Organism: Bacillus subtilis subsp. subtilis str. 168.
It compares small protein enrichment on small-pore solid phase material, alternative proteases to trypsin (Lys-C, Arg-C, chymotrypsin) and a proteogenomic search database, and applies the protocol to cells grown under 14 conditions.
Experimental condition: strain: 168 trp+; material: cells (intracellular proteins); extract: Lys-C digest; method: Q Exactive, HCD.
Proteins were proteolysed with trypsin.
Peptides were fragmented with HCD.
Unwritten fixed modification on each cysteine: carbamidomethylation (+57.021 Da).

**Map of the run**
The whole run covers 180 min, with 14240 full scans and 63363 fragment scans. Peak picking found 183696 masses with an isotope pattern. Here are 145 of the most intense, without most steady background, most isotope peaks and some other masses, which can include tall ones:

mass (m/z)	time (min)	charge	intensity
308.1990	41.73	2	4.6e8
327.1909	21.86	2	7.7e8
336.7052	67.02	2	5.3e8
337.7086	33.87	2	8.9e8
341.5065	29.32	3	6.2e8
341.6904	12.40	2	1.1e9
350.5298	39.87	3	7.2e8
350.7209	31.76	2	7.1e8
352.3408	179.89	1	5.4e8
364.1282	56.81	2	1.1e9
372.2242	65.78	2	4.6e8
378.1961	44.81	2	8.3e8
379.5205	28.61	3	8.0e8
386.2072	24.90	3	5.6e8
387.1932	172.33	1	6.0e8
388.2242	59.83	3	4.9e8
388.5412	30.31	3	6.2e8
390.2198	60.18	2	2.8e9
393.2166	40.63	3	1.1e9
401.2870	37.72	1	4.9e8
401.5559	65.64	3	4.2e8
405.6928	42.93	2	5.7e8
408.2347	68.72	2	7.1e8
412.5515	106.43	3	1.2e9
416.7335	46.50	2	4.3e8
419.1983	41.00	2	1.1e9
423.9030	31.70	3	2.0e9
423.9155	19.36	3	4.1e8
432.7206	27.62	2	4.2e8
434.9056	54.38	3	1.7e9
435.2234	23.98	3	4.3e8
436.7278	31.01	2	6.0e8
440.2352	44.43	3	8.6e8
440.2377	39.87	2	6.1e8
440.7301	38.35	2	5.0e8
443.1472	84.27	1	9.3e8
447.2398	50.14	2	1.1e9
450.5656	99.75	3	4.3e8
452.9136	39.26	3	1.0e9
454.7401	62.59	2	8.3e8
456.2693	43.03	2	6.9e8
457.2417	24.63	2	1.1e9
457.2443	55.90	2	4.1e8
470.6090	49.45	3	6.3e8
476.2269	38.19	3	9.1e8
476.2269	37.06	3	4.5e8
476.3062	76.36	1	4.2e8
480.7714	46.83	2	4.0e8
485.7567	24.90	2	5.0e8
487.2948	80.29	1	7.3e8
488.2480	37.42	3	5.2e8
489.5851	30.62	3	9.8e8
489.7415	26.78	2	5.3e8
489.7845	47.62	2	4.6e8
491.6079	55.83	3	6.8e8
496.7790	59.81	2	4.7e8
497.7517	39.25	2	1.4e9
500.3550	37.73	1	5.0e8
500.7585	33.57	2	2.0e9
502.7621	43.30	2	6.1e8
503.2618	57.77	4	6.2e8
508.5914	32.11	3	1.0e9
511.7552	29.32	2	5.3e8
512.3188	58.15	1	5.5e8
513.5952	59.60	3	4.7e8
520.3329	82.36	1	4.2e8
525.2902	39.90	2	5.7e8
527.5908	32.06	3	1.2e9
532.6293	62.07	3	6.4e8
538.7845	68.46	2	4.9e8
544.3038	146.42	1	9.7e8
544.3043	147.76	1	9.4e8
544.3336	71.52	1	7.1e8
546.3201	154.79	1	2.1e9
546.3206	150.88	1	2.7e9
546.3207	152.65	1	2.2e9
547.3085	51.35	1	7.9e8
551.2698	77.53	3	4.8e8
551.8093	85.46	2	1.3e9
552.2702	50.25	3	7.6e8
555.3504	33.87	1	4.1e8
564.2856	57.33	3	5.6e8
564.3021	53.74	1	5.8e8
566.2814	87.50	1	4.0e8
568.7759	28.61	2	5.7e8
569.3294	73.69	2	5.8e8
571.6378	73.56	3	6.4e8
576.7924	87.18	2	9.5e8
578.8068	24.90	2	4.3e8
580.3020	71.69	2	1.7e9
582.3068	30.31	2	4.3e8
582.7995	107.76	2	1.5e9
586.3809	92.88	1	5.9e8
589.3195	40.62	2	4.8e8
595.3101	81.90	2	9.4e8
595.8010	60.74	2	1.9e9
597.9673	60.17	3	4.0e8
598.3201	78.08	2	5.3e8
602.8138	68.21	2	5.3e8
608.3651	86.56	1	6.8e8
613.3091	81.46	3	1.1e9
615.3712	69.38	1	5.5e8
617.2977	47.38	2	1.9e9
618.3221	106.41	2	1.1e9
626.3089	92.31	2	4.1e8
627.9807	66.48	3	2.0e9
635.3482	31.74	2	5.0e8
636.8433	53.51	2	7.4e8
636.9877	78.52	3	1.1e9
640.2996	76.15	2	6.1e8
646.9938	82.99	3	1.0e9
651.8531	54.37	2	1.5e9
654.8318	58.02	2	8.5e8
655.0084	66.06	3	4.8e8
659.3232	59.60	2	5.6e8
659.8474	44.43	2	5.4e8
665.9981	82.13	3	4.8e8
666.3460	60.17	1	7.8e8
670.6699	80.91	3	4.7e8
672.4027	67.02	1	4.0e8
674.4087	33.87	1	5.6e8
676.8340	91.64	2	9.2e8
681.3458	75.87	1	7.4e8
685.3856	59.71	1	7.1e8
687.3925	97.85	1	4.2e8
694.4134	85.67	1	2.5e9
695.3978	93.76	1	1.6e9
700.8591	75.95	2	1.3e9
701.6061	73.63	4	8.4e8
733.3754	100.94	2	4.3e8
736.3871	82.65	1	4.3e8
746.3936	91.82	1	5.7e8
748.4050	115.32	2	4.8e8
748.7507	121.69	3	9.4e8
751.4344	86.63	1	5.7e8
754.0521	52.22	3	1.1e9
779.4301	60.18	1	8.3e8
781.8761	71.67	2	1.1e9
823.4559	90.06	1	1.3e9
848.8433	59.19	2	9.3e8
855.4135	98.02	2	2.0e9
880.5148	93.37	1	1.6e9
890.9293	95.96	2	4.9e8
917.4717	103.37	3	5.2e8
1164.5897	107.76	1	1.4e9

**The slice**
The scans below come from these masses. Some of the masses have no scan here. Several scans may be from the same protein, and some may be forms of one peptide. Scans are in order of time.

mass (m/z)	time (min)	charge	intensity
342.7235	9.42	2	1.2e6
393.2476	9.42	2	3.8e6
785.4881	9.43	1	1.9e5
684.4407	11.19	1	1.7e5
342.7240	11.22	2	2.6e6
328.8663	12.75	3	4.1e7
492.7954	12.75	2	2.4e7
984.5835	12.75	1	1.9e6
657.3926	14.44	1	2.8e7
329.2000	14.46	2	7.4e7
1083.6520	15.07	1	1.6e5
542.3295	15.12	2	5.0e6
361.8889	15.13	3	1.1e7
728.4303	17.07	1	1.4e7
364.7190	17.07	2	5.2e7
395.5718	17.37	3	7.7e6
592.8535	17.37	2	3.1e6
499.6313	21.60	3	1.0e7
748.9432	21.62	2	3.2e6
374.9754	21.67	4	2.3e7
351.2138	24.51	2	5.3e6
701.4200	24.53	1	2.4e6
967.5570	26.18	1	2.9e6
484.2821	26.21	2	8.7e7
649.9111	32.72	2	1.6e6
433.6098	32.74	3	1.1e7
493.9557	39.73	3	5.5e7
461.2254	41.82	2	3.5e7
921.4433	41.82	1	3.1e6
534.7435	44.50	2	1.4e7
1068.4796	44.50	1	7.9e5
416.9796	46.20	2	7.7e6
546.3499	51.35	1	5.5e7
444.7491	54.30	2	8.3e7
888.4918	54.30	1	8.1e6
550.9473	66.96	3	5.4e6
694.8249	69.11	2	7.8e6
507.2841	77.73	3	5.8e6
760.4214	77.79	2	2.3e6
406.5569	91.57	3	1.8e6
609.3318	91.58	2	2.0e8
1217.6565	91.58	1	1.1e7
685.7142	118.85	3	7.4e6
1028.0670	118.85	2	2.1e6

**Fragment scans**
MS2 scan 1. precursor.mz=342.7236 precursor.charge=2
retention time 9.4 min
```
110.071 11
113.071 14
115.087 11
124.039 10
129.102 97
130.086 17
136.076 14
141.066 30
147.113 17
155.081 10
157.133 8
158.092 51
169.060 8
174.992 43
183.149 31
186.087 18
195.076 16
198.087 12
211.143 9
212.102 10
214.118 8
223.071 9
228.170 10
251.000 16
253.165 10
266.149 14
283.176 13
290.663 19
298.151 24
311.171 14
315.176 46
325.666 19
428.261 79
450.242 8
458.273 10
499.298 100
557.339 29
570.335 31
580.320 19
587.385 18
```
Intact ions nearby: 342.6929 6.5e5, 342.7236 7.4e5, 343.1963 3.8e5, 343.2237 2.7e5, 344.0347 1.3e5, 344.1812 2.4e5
What each peak is: 147.113 is y1 +K, 587.385 is y6, 155.081 is b2 +PG, 212.102 is b3 +G, 311.171 is b4 +V, 129.102 is y1-H2O, 130.086 is y1-NH3, 283.176 is a4
Call: PGGVVKK (0.75)

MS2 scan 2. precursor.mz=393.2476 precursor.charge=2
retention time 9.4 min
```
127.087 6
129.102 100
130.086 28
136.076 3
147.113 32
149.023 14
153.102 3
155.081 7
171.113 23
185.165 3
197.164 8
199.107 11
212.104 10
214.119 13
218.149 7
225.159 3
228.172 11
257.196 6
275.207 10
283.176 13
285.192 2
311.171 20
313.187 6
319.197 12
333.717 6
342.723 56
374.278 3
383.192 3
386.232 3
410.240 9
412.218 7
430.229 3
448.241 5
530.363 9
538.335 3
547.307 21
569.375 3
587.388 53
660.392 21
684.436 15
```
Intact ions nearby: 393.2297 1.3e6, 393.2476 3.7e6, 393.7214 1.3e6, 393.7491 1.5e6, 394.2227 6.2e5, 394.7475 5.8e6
What each peak is: 147.113 is y1 +K, 275.207 is y2 +K, 374.278 is y3 +V, 530.363 is y5 +GV, 587.388 is y6 +G, 684.436 is y7 +P, 342.723 is y7(2+), 199.107 is b2 +TP, 412.218 is b5 +GGV, 129.102 is y1-H2O, 130.086 is y1-NH3, 257.196 is y2-H2O, 171.113 is a2, 127.087 is int(PG-CO), 155.081 is int(PG), 212.104 is int(PGG), 214.119 is int(GGV), 228.172 is int(VK), 311.171 is int(PGGV), 313.187 is int(GGVV), 410.240 is int(PGGVV), 538.335 is int(PGGVVK)
Call: TPGGVVKK (0.99)

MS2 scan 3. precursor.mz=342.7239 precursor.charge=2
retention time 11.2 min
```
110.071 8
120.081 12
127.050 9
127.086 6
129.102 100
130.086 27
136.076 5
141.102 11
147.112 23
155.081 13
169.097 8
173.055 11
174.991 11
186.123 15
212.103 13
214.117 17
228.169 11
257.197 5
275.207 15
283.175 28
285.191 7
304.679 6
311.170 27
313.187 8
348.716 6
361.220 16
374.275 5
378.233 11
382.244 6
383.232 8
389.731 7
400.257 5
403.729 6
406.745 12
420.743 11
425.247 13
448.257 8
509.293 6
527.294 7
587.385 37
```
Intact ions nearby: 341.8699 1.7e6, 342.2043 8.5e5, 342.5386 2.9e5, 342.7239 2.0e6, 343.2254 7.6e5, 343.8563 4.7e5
Compared with scan 2, this peptide measures about 101.05 Da lighter. Shared peaks include scan 2's y1, y2, y3 and y6. Moved by the same mass: scan 2's b5 to 311.170 (b4 here).
What each peak is: 147.112 is y1 +K, 275.207 is y2 +K, 374.275 is y3 +V, 587.385 is y6 +GGV, 155.081 is b2 +PG, 212.103 is b3 +G, 311.170 is b4 +V, 129.102 is y1-H2O, 130.086 is y1-NH3, 257.197 is y2-H2O, 127.086 is a2, 283.175 is a4, 214.117 is int(GGV), 313.187 is int(GGVV)
Call: PGGVVKK (0.99)

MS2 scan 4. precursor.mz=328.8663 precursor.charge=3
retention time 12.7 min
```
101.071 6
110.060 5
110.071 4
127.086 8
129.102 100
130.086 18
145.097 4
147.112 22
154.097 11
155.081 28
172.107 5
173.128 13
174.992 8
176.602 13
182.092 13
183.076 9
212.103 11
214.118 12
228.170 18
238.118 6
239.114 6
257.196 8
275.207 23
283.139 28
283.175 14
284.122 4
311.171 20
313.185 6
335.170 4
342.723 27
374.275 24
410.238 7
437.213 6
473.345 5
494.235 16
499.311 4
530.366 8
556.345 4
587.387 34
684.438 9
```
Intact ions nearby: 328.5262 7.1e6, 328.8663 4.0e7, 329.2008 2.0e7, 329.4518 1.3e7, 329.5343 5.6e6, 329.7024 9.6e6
Against scan 2, the neutral mass is about 199.10 Da heavier. The peaks in common include that scan's y1, y2, y3, y5, y6, y7 and y7(2+).
What each peak is: 147.112 is y1 +K, 275.207 is y2 +K, 374.275 is y3 +V, 473.345 is y4 +V, 530.366 is y5 +G, 587.387 is y6 +G, 684.438 is y7 +P, 342.723 is y7(2+), 129.102 is y1-H2O, 130.086 is y1-NH3, 257.196 is y2-H2O, 182.092 is b2-H2O, 183.076 is b2-NH3, 283.139 is b3-H2O, 284.122 is b3-NH3, 437.213 is b5-H2O, 494.235 is b6-H2O, 101.071 is a1, 172.107 is a2, 127.086 is int(PG-CO), 155.081 is int(PG), 212.103 is int(PGG), 214.118 is int(GGV), 228.170 is int(VK), 311.171 is int(PGGV), 313.185 is int(GGVV), 410.238 is int(PGGVV)
Call: QATPGGVVKK (0.99)

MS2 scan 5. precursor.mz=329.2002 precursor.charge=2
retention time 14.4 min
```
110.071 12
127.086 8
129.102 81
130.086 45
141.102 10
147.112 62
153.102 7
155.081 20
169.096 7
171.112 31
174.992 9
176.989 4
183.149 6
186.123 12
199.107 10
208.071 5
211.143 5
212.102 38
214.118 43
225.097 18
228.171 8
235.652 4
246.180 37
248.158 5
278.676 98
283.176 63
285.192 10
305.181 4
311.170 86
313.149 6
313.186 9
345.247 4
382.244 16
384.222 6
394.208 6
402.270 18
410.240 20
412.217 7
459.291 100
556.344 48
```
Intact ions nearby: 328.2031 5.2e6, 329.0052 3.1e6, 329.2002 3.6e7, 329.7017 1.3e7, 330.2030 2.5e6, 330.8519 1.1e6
Relative to scan 2, this peptide measures about 128.09 Da lighter. Recurring here: scan 2's b2, b5 and y1. Shifted by that mass, divided by the ion's charge: that scan's y3 to 246.180 (y2 here), y5 to 402.270 (y4 here), y6 to 459.291 (y5 here), y7 to 556.344 (y6 here), y7(2+) to 278.676 (y6(2+) here).
What each peak is: 147.112 is y1 +K, 246.180 is y2 +V, 345.247 is y3 +V, 402.270 is y4 +G, 459.291 is y5 +G, 556.344 is y6 +P, 278.676 is y6(2+), 199.107 is b2 +TP, 313.149 is b4 +GG, 412.217 is b5 +V, 129.102 is y1-H2O, 130.086 is y1-NH3, 228.171 is y2-H2O, 394.208 is b5-H2O, 171.112 is a2, 384.222 is a5, 127.086 is int(PG-CO), 155.081 is int(PG), 212.102 is int(PGG), 214.118 is int(GGV), 311.170 is int(PGGV), 313.186 is int(GGVV), 410.240 is int(PGGVV)
Call: TPGGVVK (0.99)

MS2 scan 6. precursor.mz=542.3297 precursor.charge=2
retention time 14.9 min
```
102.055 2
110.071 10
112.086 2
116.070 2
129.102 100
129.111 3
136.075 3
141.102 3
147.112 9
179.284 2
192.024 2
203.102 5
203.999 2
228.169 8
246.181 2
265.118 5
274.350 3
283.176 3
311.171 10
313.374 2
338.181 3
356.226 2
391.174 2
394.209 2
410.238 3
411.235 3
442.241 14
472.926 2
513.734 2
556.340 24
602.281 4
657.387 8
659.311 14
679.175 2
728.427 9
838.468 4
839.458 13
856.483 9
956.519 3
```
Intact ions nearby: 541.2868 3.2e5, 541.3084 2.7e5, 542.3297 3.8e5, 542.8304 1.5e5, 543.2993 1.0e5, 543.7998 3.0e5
Against scan 5, the neutral mass is about 426.26 Da heavier. Shared peaks include scan 5's y1, y2 and y6. Shifted by that mass: scan 5's b5 to 838.468 (b9 here).
What each peak is: 147.112 is y1 +K, 246.181 is y2 +V, 556.340 is y6, 657.387 is y7 +T, 728.427 is y8 +A, 856.483 is y9 +Q, 228.169 is b2 +VK, 356.226 is b3 +Q, 838.468 is b9, 129.102 is y1-H2O, 839.458 is y9-NH3, 410.238 is b4-NH3, 311.171 is int(PGGV)
Call: VKQATPGGVVK (0.99)

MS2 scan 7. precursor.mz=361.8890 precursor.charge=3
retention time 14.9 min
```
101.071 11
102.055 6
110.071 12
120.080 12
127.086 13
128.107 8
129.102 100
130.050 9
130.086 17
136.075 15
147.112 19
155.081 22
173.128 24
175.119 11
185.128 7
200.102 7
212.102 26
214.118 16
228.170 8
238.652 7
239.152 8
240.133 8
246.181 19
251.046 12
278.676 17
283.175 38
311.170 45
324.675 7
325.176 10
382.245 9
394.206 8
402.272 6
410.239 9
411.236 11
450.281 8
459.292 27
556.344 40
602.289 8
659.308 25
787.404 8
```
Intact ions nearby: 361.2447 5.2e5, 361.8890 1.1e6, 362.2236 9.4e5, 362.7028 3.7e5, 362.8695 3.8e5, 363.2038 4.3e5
Same neutral mass as scan 6, in a different charge state and at about the same time. Recurring here: that scan's b2, y1, y2 and y6.
What each peak is: 147.112 is y1 +K, 246.181 is y2 +V, 173.128 is y3(2+) +V, 402.272 is y4 +G, 459.292 is y5 +G, 556.344 is y6 +P, 278.676 is y6(2+), 228.170 is b2 +VK, 129.102 is y1-H2O, 130.086 is y1-NH3, 410.239 is b4-NH3, 212.102 is int(PGG), 214.118 is int(GGV), 311.170 is int(PGGV), 101.071 is imm Q
Call: VKQATPGGVVK (0.99)

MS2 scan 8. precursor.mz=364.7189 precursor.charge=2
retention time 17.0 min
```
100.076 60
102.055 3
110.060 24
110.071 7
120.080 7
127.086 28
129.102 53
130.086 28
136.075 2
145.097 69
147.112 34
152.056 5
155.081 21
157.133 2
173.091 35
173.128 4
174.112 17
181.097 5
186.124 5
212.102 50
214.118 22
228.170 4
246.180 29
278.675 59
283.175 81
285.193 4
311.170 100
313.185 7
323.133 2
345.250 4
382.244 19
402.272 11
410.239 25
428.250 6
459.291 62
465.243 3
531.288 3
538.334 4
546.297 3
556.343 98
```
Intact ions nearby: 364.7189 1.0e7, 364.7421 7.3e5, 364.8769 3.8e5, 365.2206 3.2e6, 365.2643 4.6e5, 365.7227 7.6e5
Against scan 5, the neutral mass is about 71.04 Da heavier. The peaks in common include that scan's y1, y2, y3, y4, y5, y6 and y6(2+).
What each peak is: 147.112 is y1 +K, 246.180 is y2 +V, 345.250 is y3 +V, 402.272 is y4 +G, 459.291 is y5 +G, 556.343 is y6 +P, 278.675 is y6(2+), 173.091 is b2 +AT, 129.102 is y1-H2O, 130.086 is y1-NH3, 228.170 is y2-H2O, 155.081 is b2-H2O, 465.243 is b6-H2O, 145.097 is a2, 212.102 is int(PGG), 214.118 is int(GGV), 311.170 is int(PGGV), 313.185 is int(GGVV), 410.239 is int(PGGVV)
Call: ATPGGVVK (0.99)

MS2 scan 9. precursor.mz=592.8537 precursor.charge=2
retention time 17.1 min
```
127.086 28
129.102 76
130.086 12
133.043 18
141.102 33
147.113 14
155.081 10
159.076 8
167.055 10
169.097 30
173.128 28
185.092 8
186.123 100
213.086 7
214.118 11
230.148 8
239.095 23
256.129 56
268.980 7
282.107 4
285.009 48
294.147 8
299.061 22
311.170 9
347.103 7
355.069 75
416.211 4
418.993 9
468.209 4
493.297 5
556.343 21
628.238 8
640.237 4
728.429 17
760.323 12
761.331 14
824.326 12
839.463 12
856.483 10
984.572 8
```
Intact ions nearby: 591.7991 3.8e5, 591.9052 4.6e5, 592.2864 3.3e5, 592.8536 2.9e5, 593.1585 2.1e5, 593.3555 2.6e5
Relative to scan 6, the neutral mass is about 101.05 Da heavier. Recurring here: scan 6's y1, y6, y8 and y9.
What each peak is: 147.113 is y1 +K, 556.343 is y6, 728.429 is y8 +AT, 856.483 is y9 +Q, 984.572 is y10 +K, 129.102 is y1-H2O, 130.086 is y1-NH3, 839.463 is y9-NH3, 173.128 is a2
Call: TVKQATPGGVVK (0.90)

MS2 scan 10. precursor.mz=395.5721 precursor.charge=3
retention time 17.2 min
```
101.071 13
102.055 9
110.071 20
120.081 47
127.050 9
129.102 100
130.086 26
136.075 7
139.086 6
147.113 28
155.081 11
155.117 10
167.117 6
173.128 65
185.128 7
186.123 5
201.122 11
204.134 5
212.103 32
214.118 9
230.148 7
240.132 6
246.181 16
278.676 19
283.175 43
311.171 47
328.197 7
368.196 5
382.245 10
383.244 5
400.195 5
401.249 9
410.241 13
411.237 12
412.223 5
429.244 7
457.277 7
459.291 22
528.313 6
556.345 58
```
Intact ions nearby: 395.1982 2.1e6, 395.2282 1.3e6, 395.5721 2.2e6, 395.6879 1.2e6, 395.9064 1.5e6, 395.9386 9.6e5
Against scan 7, this peptide measures about 101.05 Da heavier. Recurring here: that scan's y1, y2, y3(2+), y5, y6 and y6(2+).
What each peak is: 147.113 is y1 +K, 246.181 is y2 +V, 173.128 is y3(2+) +V, 459.291 is y5 +GG, 230.148 is y5(2+), 556.345 is y6 +P, 278.676 is y6(2+), 201.122 is b2 +TV, 457.277 is b4 +KQ, 528.313 is b5 +A, 129.102 is y1-H2O, 130.086 is y1-NH3, 412.223 is b9-NH3(2+), 212.103 is int(PGG), 214.118 is int(GGV), 311.171 is int(PGGV), 328.197 is int(KQA), 410.241 is int(PGGVV), 429.244 is int(KQAT), 101.071 is imm Q
Call: TVKQATPGGVVK (0.99)

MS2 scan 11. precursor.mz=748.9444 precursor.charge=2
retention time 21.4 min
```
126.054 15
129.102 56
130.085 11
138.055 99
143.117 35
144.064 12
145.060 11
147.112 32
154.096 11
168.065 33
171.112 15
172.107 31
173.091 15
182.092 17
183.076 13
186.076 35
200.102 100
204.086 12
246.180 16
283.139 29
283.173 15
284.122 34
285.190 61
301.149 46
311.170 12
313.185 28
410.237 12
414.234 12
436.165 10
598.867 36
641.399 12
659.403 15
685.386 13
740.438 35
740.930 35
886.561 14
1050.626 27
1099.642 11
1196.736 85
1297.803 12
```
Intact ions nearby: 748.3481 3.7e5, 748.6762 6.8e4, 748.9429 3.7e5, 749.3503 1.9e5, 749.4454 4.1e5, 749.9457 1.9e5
Relative to scan 4, this peptide measures about 512.30 Da heavier. The peaks in common include that scan's y1. Shifted by that mass, divided by the ion's charge: scan 4's y3 to 886.561 (y8 here), y7 to 1196.736 (y12 here), y7(2+) to 598.867 (y12(2+) here).
What each peak is: 147.112 is y1 +K, 246.180 is y2 +V, 659.403 is y6, 886.561 is y8 +VK, 1196.736 is y12, 598.867 is y12(2+), 200.102 is b2 +QA, 301.149 is b3 +T, 129.102 is y1-H2O, 130.085 is y1-NH3, 641.399 is y6-H2O, 182.092 is b2-H2O, 183.076 is b2-NH3, 283.139 is b3-H2O, 284.122 is b3-NH3, 172.107 is a2, 740.438 is parent-NH3(2+), 173.091 is int(AT), 311.170 is int(PGGV), 313.185 is int(GGVV), 410.237 is int(PGGVV), 414.234 is int(KGEV)
Call: QATPGGVVKKGEVVK (0.90)

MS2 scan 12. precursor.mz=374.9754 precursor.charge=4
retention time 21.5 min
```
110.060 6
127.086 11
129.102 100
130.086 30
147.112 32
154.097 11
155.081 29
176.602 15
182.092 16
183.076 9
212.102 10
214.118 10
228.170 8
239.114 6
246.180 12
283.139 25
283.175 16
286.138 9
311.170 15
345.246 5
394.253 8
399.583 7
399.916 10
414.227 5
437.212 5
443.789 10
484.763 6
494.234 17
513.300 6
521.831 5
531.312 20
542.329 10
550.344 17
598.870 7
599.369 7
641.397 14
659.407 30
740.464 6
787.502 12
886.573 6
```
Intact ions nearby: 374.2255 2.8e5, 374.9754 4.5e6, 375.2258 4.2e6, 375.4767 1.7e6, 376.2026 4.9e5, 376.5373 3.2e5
The same neutral mass as scan 11, at another charge and at about the same time. Shared peaks include scan 11's y1, y2, y6, y8 and y12(2+).
What each peak is: 147.112 is y1 +K, 246.180 is y2 +V, 345.246 is y3 +V, 531.312 is y5 +GE, 659.407 is y6 +K, 787.502 is y7 +K, 394.253 is y7(2+), 886.573 is y8 +V, 443.789 is y8(2+), 521.831 is y10(2+) +GV, 550.344 is y11(2+) +G, 598.870 is y12(2+) +P, 399.583 is y12(3+), 129.102 is y1-H2O, 130.086 is y1-NH3, 228.170 is y2-H2O, 513.300 is y5-H2O, 641.397 is y6-H2O, 182.092 is b2-H2O, 183.076 is b2-NH3, 283.139 is b3-H2O, 437.212 is b5-H2O, 494.234 is b6-H2O, 127.086 is int(PG-CO), 155.081 is int(PG), 212.102 is int(PGG), 214.118 is int(GGV), 286.138 is int(GEV), 311.170 is int(PGGV), 399.916 is y12(3+) M+1, 599.369 is y12(2+) M+1
Call: QATPGGVVKKGEVVK (0.99)

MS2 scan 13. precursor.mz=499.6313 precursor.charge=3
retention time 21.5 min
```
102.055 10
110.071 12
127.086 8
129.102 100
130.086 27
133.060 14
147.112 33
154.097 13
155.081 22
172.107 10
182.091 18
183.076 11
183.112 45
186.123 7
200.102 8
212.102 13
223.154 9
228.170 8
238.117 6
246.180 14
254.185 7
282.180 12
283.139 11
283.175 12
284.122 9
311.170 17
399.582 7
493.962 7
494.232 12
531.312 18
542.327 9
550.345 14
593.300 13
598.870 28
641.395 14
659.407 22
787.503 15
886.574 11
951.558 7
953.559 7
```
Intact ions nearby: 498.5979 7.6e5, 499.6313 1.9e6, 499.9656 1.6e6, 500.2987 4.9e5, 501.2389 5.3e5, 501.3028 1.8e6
The same neutral mass as scan 12, at another charge and at about the same time. The peaks in common include that scan's y2, y5, y6, y7, y8, y11(2+), y12(2+) and y12(3+).
What each peak is: 147.112 is y1 +K, 246.180 is y2 +V, 531.312 is y5 +GEV, 659.407 is y6 +K, 787.503 is y7 +K, 886.574 is y8 +V, 550.345 is y11(2+) +GGV, 598.870 is y12(2+) +P, 399.582 is y12(3+), 200.102 is b2 +QA, 129.102 is y1-H2O, 130.086 is y1-NH3, 228.170 is y2-H2O, 641.395 is y6-H2O, 182.091 is b2-H2O, 183.076 is b2-NH3, 283.139 is b3-H2O, 284.122 is b3-NH3, 494.232 is b6-H2O, 593.300 is b7-H2O, 172.107 is a2, 127.086 is int(PG-CO), 155.081 is int(PG), 186.123 is int(KG), 212.102 is int(PGG), 311.170 is int(PGGV), 102.055 is imm E
Call: QATPGGVVKKGEVVK (0.99)

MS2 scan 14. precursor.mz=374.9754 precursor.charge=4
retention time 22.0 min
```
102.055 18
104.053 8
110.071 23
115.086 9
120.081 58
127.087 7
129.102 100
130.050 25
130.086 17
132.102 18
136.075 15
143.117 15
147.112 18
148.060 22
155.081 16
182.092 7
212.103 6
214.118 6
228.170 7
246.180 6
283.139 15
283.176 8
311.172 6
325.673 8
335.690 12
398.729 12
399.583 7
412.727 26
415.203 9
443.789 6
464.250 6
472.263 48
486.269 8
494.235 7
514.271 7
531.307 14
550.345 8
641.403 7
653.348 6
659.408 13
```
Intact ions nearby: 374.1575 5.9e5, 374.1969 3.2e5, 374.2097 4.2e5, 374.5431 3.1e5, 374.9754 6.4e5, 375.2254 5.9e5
Same precursor as scan 12. Shared peaks include scan 12's y1, y2, y5, y6, y8(2+), y11(2+) and y12(3+).
What each peak is: 147.112 is y1 +K, 246.180 is y2 +V, 531.307 is y5 +GEV, 659.408 is y6 +K, 443.789 is y8(2+) +VK, 550.345 is y11(2+) +GGV, 399.583 is y12(3+) +P, 129.102 is y1-H2O, 130.086 is y1-NH3, 228.170 is y2-H2O, 641.403 is y6-H2O, 182.092 is b2-H2O, 283.139 is b3-H2O, 494.235 is b6-H2O, 102.055 is imm E
Call: QATPGGVVKKGEVVK (0.99)

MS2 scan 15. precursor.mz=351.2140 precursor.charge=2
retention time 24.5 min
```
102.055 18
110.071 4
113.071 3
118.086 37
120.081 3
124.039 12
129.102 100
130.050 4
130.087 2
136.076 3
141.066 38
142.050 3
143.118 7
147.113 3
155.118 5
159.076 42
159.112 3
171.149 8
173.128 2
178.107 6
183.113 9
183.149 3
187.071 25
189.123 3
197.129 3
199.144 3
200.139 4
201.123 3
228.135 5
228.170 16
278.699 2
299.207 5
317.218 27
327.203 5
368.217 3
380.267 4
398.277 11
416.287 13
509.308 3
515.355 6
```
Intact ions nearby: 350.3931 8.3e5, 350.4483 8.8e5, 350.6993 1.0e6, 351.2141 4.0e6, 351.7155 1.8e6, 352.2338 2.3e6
What each peak is: 118.086 is y1 +V, 189.123 is y2 +A, 317.218 is y3 +K, 416.287 is y4 +V, 515.355 is y5 +V, 187.071 is b2 +GE, 299.207 is y3-H2O, 398.277 is y4-H2O, 159.076 is a2, 102.055 is imm E
Call: GEVVKAV (0.99)

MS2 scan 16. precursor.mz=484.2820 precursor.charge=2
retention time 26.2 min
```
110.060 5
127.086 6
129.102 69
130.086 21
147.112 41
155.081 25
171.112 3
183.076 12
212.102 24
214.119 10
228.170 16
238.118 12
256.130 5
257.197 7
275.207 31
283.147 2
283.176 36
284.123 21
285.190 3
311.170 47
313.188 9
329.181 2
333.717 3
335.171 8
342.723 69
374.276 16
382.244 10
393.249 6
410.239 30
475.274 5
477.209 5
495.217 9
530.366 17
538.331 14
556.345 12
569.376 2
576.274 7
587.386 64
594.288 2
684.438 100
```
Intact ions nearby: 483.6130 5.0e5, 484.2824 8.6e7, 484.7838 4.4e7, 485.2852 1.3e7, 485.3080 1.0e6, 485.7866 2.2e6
Compared with scan 4, this peptide measures about 17.03 Da lighter. Recurring here: that scan's y1, y2, y3, y5, y6, y7 and y7(2+).
What each peak is: 147.112 is y1 +K, 275.207 is y2 +K, 374.276 is y3 +V, 530.366 is y5 +GV, 587.386 is y6 +G, 684.438 is y7 +P, 342.723 is y7(2+), 393.249 is y8(2+) +T, 183.076 is b2 +(-17.03)-QA, 284.123 is b3 +T, 495.217 is b6 +PGG, 594.288 is b7 +V, 129.102 is y1-H2O, 130.086 is y1-NH3, 257.197 is y2-H2O, 477.209 is b6-H2O, 576.274 is b7-H2O, 155.081 is a2, 256.130 is a3, 475.274 is parent-H2O(2+), 212.102 is int(PGG), 214.119 is int(GGV), 228.170 is int(VK), 311.170 is int(PGGV), 313.188 is int(GGVV), 410.239 is int(PGGVV), 538.331 is int(PGGVVK)
Call: (-17.03)-QATPGGVVKK (0.99)

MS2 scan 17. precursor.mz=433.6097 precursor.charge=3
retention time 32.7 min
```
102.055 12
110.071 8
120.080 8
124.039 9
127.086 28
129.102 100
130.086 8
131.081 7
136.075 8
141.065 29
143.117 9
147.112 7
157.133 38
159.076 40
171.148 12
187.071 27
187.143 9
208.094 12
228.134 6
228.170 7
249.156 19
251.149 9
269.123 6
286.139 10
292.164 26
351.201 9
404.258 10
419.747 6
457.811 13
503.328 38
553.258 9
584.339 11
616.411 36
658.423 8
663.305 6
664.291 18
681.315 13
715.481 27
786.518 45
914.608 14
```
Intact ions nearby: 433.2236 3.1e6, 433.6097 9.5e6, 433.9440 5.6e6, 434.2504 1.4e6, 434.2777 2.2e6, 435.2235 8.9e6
Against scan 15, the neutral mass is about 597.39 Da heavier. The peaks in common include scan 15's b2. Moved by the same mass: that scan's y1 to 715.481 (y6 here), y2 to 786.518 (y7 here), y3 to 914.608 (y8 here).
What each peak is: 147.112 is y1 +K, 404.258 is y3 +RT, 503.328 is y4 +V, 616.411 is y5 +I, 715.481 is y6 +V, 786.518 is y7 +A, 914.608 is y8 +K, 457.811 is y8(2+), 187.071 is b2 +GE, 286.139 is b3 +V, 584.339 is b6 +VKA, 129.102 is y1-H2O, 130.086 is y1-NH3, 159.076 is a2, 102.055 is imm E
Call: GEVVKAVIVRTK (0.99)

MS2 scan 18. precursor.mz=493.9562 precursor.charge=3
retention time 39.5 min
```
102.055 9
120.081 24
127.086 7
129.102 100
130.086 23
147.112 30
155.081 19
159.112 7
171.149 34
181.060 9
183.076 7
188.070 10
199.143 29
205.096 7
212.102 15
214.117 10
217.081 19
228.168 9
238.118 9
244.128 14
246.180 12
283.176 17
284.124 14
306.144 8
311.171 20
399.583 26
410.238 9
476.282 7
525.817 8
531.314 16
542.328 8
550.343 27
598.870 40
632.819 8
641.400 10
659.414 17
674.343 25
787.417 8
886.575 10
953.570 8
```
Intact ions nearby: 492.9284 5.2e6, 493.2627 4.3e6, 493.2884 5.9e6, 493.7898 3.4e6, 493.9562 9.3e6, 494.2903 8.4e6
Against scan 13, the neutral mass is about 17.03 Da lighter. Shared peaks include that scan's y1, y2, y5, y6, y8, y11(2+), y12(2+) and y12(3+). Moved by the same mass: scan 13's b2 to 183.076.
What each peak is: 147.112 is y1 +K, 246.180 is y2 +V, 531.314 is y5 +GEV, 659.414 is y6 +K, 886.575 is y8 +VK, 550.343 is y11(2+) +GGV, 598.870 is y12(2+) +P, 399.583 is y12(3+), 183.076 is b2 +(-17.03)-QA, 284.124 is b3 +T, 129.102 is y1-H2O, 130.086 is y1-NH3, 228.168 is y2-H2O, 641.400 is y6-H2O, 155.081 is a2, 212.102 is int(PGG), 214.117 is int(GGV), 311.171 is int(PGGV), 410.238 is int(PGGVV), 102.055 is imm E
Call: (-17.03)-QATPGGVVKKGEVVK (0.99)

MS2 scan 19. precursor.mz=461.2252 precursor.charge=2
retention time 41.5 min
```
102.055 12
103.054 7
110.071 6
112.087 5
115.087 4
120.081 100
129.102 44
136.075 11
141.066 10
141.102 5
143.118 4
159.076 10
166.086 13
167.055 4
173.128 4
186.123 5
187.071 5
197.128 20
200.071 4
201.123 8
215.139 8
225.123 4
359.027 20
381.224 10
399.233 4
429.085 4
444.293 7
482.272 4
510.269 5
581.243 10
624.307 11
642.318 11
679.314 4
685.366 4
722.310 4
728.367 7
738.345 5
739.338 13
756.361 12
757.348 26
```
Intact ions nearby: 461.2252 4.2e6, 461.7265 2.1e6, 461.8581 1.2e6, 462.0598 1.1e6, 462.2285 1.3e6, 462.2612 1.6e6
What each peak is: 166.086 is y1 +F, 679.314 is y5, 399.233 is b3 +ELR, 642.318 is b5 +EN, 756.361 is b6 +N, 225.123 is b2-H2O, 381.224 is b3-H2O, 510.269 is b4-H2O, 624.307 is b5-H2O, 738.345 is b6-H2O, 739.338 is b6-NH3, 102.055 is a1, 215.139 is a2, 728.367 is a6, 112.087 is imm R-NH3, 120.081 is imm F
Call: ELRENNF (0.95)

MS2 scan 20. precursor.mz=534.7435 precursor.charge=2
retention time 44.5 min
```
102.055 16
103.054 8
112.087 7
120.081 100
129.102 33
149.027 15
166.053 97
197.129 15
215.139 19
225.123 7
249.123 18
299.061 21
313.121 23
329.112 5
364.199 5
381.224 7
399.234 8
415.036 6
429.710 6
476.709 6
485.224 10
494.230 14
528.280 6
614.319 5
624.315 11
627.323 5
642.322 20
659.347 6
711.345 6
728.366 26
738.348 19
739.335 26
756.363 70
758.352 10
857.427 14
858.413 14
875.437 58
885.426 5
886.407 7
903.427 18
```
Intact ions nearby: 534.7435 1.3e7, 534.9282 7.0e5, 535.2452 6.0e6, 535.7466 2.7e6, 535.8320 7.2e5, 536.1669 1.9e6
Relative to scan 19, this peptide measures about 147.04 Da heavier. The peaks in common include that scan's b3, b5 and b6. Shifted by that mass: scan 19's y1 to 313.121 (y2 here).
What each peak is: 166.053 is y1 +M(+15.99), 313.121 is y2 +F, 399.234 is b3 +ELR, 528.280 is b4 +E, 642.322 is b5 +N, 756.363 is b6 +N, 903.427 is b7 +F, 249.123 is y2-CH4SO, 225.123 is b2-H2O, 381.224 is b3-H2O, 624.315 is b5-H2O, 738.348 is b6-H2O, 739.335 is b6-NH3, 885.426 is b7-H2O, 886.407 is b7-NH3, 102.055 is a1, 215.139 is a2, 728.366 is a6, 875.437 is a7, 112.087 is imm R-NH3, 120.081 is imm F
Call: ELRENNFM(+15.99) (0.99)

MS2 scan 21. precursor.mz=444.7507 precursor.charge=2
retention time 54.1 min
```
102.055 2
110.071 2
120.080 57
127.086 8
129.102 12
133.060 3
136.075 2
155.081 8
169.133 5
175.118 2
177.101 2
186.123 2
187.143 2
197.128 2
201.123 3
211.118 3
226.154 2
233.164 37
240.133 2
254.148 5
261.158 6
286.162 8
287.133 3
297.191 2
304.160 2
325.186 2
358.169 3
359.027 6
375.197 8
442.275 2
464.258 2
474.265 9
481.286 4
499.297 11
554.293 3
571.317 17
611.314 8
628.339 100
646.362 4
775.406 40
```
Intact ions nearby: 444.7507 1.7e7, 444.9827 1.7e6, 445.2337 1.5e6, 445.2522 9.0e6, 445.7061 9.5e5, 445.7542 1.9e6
What each peak is: 304.160 is y2 +RE, 375.197 is y3 +A, 474.265 is y4 +V, 571.317 is y5 +P, 286.162 is y5(2+), 628.339 is y6 +G, 775.406 is y7 +F, 261.158 is b2 +IF, 287.133 is y2-NH3, 358.169 is y3-NH3, 554.293 is y5-NH3, 611.314 is y6-NH3, 233.164 is a2, 127.086 is int(GP-CO), 155.081 is int(GP), 169.133 is int(PV-CO), 197.128 is int(PV), 254.148 is int(GPV), 325.186 is int(GPVA), 102.055 is imm E, 120.080 is imm F
Call: IFGPVARE (0.99)

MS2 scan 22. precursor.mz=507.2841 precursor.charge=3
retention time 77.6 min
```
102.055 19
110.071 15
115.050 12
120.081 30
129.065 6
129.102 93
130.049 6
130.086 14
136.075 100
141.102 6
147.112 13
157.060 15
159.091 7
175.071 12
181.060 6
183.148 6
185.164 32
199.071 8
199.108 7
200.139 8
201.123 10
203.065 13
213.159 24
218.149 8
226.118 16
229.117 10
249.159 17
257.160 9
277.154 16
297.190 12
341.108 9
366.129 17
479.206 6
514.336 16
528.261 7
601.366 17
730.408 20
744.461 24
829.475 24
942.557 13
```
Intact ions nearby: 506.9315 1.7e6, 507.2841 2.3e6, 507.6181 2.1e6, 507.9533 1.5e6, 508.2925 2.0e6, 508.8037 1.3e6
What each peak is: 147.112 is y1 +K, 218.149 is y2 +A, 514.336 is y5 +PAK, 601.366 is y6 +S, 730.408 is y7 +E, 829.475 is y8 +V, 942.557 is y9 +I, 203.065 is b2 +SD, 366.129 is b3 +Y, 129.102 is y1-H2O, 130.086 is y1-NH3, 200.139 is y2-H2O, 201.123 is y2-NH3, 249.159 is y5-NH3(2+), 175.071 is a2, 185.164 is int(LV-CO), 213.159 is int(LV), 229.117 is int(VE), 277.154 is int(YL), 297.190 is int(PAK), 102.055 is imm E, 136.075 is imm Y
Call: SDYLVIVESPAKAK (0.99)

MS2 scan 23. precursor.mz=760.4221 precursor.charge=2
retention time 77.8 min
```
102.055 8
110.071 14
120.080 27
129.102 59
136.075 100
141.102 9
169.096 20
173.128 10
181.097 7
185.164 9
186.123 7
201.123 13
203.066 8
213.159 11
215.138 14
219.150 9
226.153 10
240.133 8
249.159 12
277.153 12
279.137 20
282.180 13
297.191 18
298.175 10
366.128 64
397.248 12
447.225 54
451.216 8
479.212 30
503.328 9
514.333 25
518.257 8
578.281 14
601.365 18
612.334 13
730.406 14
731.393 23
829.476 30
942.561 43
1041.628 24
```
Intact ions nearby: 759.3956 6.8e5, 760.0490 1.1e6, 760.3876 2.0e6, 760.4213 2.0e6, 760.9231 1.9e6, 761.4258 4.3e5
Same neutral mass as scan 22, at another charge and at about the same time. The peaks in common include scan 22's b2, b3, y5, y6, y7, y8 and y9.
What each peak is: 514.333 is y5, 601.365 is y6 +S, 730.406 is y7 +E, 829.476 is y8 +V, 942.561 is y9 +I, 1041.628 is y10 +V, 203.066 is b2 +SD, 366.128 is b3 +Y, 479.212 is b4 +L, 578.281 is b5 +V, 129.102 is y1-H2O, 201.123 is y2-NH3, 451.216 is a4, 141.102 is int(PA-CO), 169.096 is int(PA), 185.164 is int(LV-CO), 213.159 is int(LV), 249.159 is int(YL-CO), 277.153 is int(YL), 297.191 is int(PAK), 102.055 is imm E, 136.075 is imm Y
Call: SDYLVIVESPAKAK (0.99)

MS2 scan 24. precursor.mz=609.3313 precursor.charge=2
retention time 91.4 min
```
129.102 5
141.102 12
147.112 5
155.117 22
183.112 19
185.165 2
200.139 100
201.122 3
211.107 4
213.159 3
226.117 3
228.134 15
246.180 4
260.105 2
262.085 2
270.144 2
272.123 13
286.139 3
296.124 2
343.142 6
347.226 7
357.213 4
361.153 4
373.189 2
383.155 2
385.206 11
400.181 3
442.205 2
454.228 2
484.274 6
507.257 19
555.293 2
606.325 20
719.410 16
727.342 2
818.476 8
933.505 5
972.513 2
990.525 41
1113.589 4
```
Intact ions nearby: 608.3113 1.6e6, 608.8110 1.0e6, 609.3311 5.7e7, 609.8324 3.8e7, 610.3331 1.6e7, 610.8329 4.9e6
What each peak is: 147.112 is y1 +K, 246.180 is y2 +V, 347.226 is y3 +T, 507.257 is y4 +C, 606.325 is y5 +V, 719.410 is y6 +I, 818.476 is y7 +V, 933.505 is y8 +D, 990.525 is y9 +G, 228.134 is b2 +NI, 400.181 is b4 +GD, 129.102 is y1-H2O, 972.513 is y9-H2O, 211.107 is b2-NH3, 383.155 is b4-NH3, 200.139 is a2, 183.112 is int(TV-H2O), 185.165 is int(VI-CO), 201.122 is int(TV), 213.159 is int(VI), 260.105 is int(VC), 262.085 is int(CT), 272.123 is int(GDV), 286.139 is int(IGD), 343.142 is int(VCT-H2O), 361.153 is int(VCT), 373.189 is int(IVC), 385.206 is int(IGDV)
Call: NIGDVIVCTVK (0.99)

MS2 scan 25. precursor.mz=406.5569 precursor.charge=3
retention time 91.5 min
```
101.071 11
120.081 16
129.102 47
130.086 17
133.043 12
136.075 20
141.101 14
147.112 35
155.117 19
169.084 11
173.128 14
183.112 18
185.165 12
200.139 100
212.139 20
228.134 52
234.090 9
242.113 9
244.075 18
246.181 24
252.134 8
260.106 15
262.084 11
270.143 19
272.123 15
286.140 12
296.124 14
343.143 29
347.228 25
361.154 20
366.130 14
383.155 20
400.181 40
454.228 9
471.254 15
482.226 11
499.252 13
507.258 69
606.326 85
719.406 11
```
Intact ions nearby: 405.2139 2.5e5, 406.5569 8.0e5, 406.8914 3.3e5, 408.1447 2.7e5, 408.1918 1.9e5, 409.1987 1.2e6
The same neutral mass as scan 24, at another charge and at about the same time. Shared peaks include scan 24's b2, b4, y1, y2, y3, y4, y5 and y6.
What each peak is: 147.112 is y1 +K, 246.181 is y2 +V, 347.228 is y3 +T, 507.258 is y4 +C, 606.326 is y5 +V, 719.406 is y6 +I, 228.134 is b2 +NI, 400.181 is b4 +GD, 499.252 is b5 +V, 129.102 is y1-H2O, 130.086 is y1-NH3, 383.155 is b4-NH3, 482.226 is b5-NH3, 200.139 is a2, 471.254 is a5, 234.090 is int(CT-CO), 244.075 is int(CT-H2O), 260.106 is int(VC), 262.084 is int(CT), 272.123 is int(GDV), 286.140 is int(IGD), 343.143 is int(VCT-H2O), 361.154 is int(VCT), 133.043 is imm C(cam)
Call: NIGDVIVCTVK (0.99)

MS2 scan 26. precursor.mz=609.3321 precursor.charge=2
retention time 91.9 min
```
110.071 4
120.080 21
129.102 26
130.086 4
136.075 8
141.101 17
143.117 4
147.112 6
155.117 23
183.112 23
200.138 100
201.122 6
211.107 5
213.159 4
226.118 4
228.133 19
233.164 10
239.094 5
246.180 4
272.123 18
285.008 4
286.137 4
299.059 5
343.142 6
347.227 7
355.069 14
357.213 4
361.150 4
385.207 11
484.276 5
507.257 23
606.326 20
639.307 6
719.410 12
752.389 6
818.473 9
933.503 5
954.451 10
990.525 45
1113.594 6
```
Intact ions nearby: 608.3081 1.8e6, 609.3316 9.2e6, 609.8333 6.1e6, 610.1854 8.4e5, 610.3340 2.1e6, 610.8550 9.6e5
Same neutral mass as scan 25, in a different charge state and at about the same time. Shared peaks include that scan's b2, y1, y2, y3, y4, y5 and y6.
What each peak is: 147.112 is y1 +K, 246.180 is y2 +V, 347.227 is y3 +T, 507.257 is y4 +C, 606.326 is y5 +V, 719.410 is y6 +I, 818.473 is y7 +V, 933.503 is y8 +D, 990.525 is y9 +G, 228.133 is b2 +NI, 129.102 is y1-H2O, 130.086 is y1-NH3, 211.107 is b2-NH3, 200.138 is a2, 183.112 is int(TV-H2O), 201.122 is int(TV), 213.159 is int(VI), 272.123 is int(GDV), 286.137 is int(IGD), 343.142 is int(VCT-H2O), 361.150 is int(VCT), 385.207 is int(IGDV)
Call: NIGDVIVCTVK (0.99)

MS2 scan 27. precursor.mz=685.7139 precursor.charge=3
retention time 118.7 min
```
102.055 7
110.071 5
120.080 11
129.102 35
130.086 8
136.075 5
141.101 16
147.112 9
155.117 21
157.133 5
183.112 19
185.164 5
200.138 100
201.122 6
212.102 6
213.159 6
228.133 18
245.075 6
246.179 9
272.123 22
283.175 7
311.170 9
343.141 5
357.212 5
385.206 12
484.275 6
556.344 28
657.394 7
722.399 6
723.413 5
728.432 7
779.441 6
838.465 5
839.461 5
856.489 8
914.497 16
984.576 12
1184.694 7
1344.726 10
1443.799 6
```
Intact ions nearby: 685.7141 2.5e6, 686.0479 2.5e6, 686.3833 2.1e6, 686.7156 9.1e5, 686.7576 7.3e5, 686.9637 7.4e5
Compared with scan 26, this peptide measures about 837.47 Da heavier. Recurring here: scan 26's b2, y1 and y2. Shifted by that mass: that scan's y3 to 1184.694 (y12 here), y4 to 1344.726 (y13 here), y5 to 1443.799 (y14 here).
What each peak is: 147.112 is y1 +K, 246.179 is y2 +V, 556.344 is y6, 657.394 is y7 +T, 728.432 is y8 +A, 856.489 is y9 +Q, 984.576 is y10 +K, 1184.694 is y12 +TV, 1344.726 is y13 +C, 1443.799 is y14 +V, 722.399 is y14(2+), 914.497 is y18(2+), 228.133 is b2 +NI, 129.102 is y1-H2O, 130.086 is y1-NH3, 838.465 is y9-H2O, 839.461 is y9-NH3, 484.275 is y10-NH3(2+), 200.138 is a2, 183.112 is int(TV-H2O), 185.164 is int(VI-CO), 201.122 is int(TV), 212.102 is int(PGG), 213.159 is int(VI), 272.123 is int(GDV), 311.170 is int(PGGV), 385.206 is int(IGDV)
Call: NIGDVIVCTVKQATPGGVVK (0.99)

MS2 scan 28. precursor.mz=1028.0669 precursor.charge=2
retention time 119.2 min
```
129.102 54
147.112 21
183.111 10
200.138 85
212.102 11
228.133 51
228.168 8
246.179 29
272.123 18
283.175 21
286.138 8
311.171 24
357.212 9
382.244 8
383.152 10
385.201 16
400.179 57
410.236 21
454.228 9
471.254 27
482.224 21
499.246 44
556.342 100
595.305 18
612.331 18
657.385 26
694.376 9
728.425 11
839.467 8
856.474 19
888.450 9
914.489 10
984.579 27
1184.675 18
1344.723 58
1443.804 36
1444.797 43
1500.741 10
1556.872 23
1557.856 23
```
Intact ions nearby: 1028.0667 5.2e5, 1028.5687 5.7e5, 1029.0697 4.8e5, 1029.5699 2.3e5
The same neutral mass as scan 27, in a different charge state and at about the same time. The peaks in common include scan 27's y6, y7, y8, y9, y10, y13, y14 and y18(2+).
What each peak is: 147.112 is y1 +K, 246.179 is y2 +V, 556.342 is y6, 657.385 is y7 +T, 728.425 is y8 +A, 856.474 is y9 +Q, 984.579 is y10 +K, 1344.723 is y13 +CTV, 1443.804 is y14 +V, 1556.872 is y15 +I, 914.489 is y18(2+) +GDV, 228.133 is b2 +NI, 400.179 is b4 +GD, 499.246 is b5 +V, 612.331 is b6 +I, 129.102 is y1-H2O, 228.168 is y2-H2O, 839.467 is y9-NH3, 383.152 is b4-NH3, 482.224 is b5-NH3, 595.305 is b6-NH3, 694.376 is b7-NH3, 200.138 is a2, 471.254 is a5, 212.102 is int(PGG), 272.123 is int(GDV), 286.138 is int(IGD), 311.171 is int(PGGV), 410.236 is int(PGGVV), 1444.797 is y14 M+1
Call: NIGDVIVCTVKQATPGGVVK (0.99)

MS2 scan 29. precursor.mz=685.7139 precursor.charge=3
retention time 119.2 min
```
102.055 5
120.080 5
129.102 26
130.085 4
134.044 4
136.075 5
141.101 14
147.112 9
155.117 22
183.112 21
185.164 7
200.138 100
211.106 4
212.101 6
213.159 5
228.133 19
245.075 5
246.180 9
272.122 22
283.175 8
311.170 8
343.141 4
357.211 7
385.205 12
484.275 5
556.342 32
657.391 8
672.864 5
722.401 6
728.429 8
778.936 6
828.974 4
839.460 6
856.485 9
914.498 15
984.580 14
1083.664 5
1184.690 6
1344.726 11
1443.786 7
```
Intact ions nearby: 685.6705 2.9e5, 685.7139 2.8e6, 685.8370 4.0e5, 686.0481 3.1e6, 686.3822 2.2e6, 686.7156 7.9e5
The same precursor as scan 27. Shared peaks include scan 27's y8, y9, y10, y12, y13, y14, y14(2+) and y18(2+).
What each peak is: 147.112 is y1 +K, 246.180 is y2 +V, 556.342 is y6, 657.391 is y7 +T, 728.429 is y8 +A, 856.485 is y9 +Q, 984.580 is y10 +K, 1184.690 is y12 +TV, 1344.726 is y13 +C, 672.864 is y13(2+), 1443.786 is y14 +V, 722.401 is y14(2+), 778.936 is y15(2+) +I, 914.498 is y18(2+) +GDV, 228.133 is b2 +NI, 129.102 is y1-H2O, 130.085 is y1-NH3, 839.460 is y9-NH3, 484.275 is y10-NH3(2+), 211.106 is b2-NH3, 200.138 is a2, 185.164 is int(VI-CO), 212.101 is int(PGG), 213.159 is int(VI), 272.122 is int(GDV), 311.170 is int(PGGV), 385.205 is int(IGDV)
Call: NIGDVIVCTVKQATPGGVVK (0.99)

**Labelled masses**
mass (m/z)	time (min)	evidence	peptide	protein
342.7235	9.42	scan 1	PGGVVKK (uncertain)	rplN, if the peptide is right
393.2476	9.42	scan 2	TPGGVVKK	rplN
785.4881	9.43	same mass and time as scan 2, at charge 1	TPGGVVKK	rplN
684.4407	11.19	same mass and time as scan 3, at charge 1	PGGVVKK	rplN
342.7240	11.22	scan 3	PGGVVKK	rplN
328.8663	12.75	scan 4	QATPGGVVKK	rplN
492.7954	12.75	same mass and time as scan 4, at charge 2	QATPGGVVKK	rplN
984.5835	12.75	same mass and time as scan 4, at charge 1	QATPGGVVKK	rplN
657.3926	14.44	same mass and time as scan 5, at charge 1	TPGGVVK	rplN
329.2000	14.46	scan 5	TPGGVVK	rplN
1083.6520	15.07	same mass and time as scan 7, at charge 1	VKQATPGGVVK	rplN
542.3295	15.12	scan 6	VKQATPGGVVK	rplN
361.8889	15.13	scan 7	VKQATPGGVVK	rplN
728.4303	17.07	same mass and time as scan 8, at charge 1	ATPGGVVK	rplN
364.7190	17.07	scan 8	ATPGGVVK	rplN
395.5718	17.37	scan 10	TVKQATPGGVVK	rplN
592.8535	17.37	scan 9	TVKQATPGGVVK	rplN
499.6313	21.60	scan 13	QATPGGVVKKGEVVK	rplN
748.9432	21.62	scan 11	QATPGGVVKKGEVVK	rplN
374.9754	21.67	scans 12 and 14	QATPGGVVKKGEVVK	rplN
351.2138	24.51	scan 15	GEVVKAV	rplN
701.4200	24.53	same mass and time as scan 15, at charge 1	GEVVKAV	rplN
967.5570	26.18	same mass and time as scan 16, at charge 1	(-17.03)-QATPGGVVKK	rplN
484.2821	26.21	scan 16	(-17.03)-QATPGGVVKK	rplN
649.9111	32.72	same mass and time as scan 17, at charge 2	GEVVKAVIVRTK	rplN
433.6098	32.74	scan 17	GEVVKAVIVRTK	rplN
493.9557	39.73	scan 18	(-17.03)-QATPGGVVKKGEVVK	rplN
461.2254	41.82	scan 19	ELRENNF	rplN
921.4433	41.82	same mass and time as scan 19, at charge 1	ELRENNF	rplN
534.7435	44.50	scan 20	ELRENNFM(+15.99)	rplN
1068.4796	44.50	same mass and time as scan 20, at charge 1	ELRENNFM(+15.99)	rplN
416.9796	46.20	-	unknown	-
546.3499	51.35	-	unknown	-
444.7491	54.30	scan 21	IFGPVARE	rplN
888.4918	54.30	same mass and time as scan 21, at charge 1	IFGPVARE	rplN
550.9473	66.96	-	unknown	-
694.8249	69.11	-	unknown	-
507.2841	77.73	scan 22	SDYLVIVESPAKAK	topA
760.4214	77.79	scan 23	SDYLVIVESPAKAK	topA
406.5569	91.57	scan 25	NIGDVIVCTVK	rplN
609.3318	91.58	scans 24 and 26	NIGDVIVCTVK	rplN
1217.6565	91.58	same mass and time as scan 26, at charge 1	NIGDVIVCTVK	rplN
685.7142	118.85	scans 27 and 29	NIGDVIVCTVKQATPGGVVK	rplN
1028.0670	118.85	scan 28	NIGDVIVCTVKQATPGGVVK	rplN

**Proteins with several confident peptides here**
- Scans 2, 3, 4, 5, 6, 7, 8, 9, 10, 11, 12, 13, 14, 15, 16, 17, 18, 19, 20, 21, 24, 25, 26, 27, 28 and 29: 15 peptides of Large ribosomal subunit protein uL14 (rplN, P12875). These scans cover residues 34-66 and 98-112 of its 122 residues. Scan 1 may belong here too.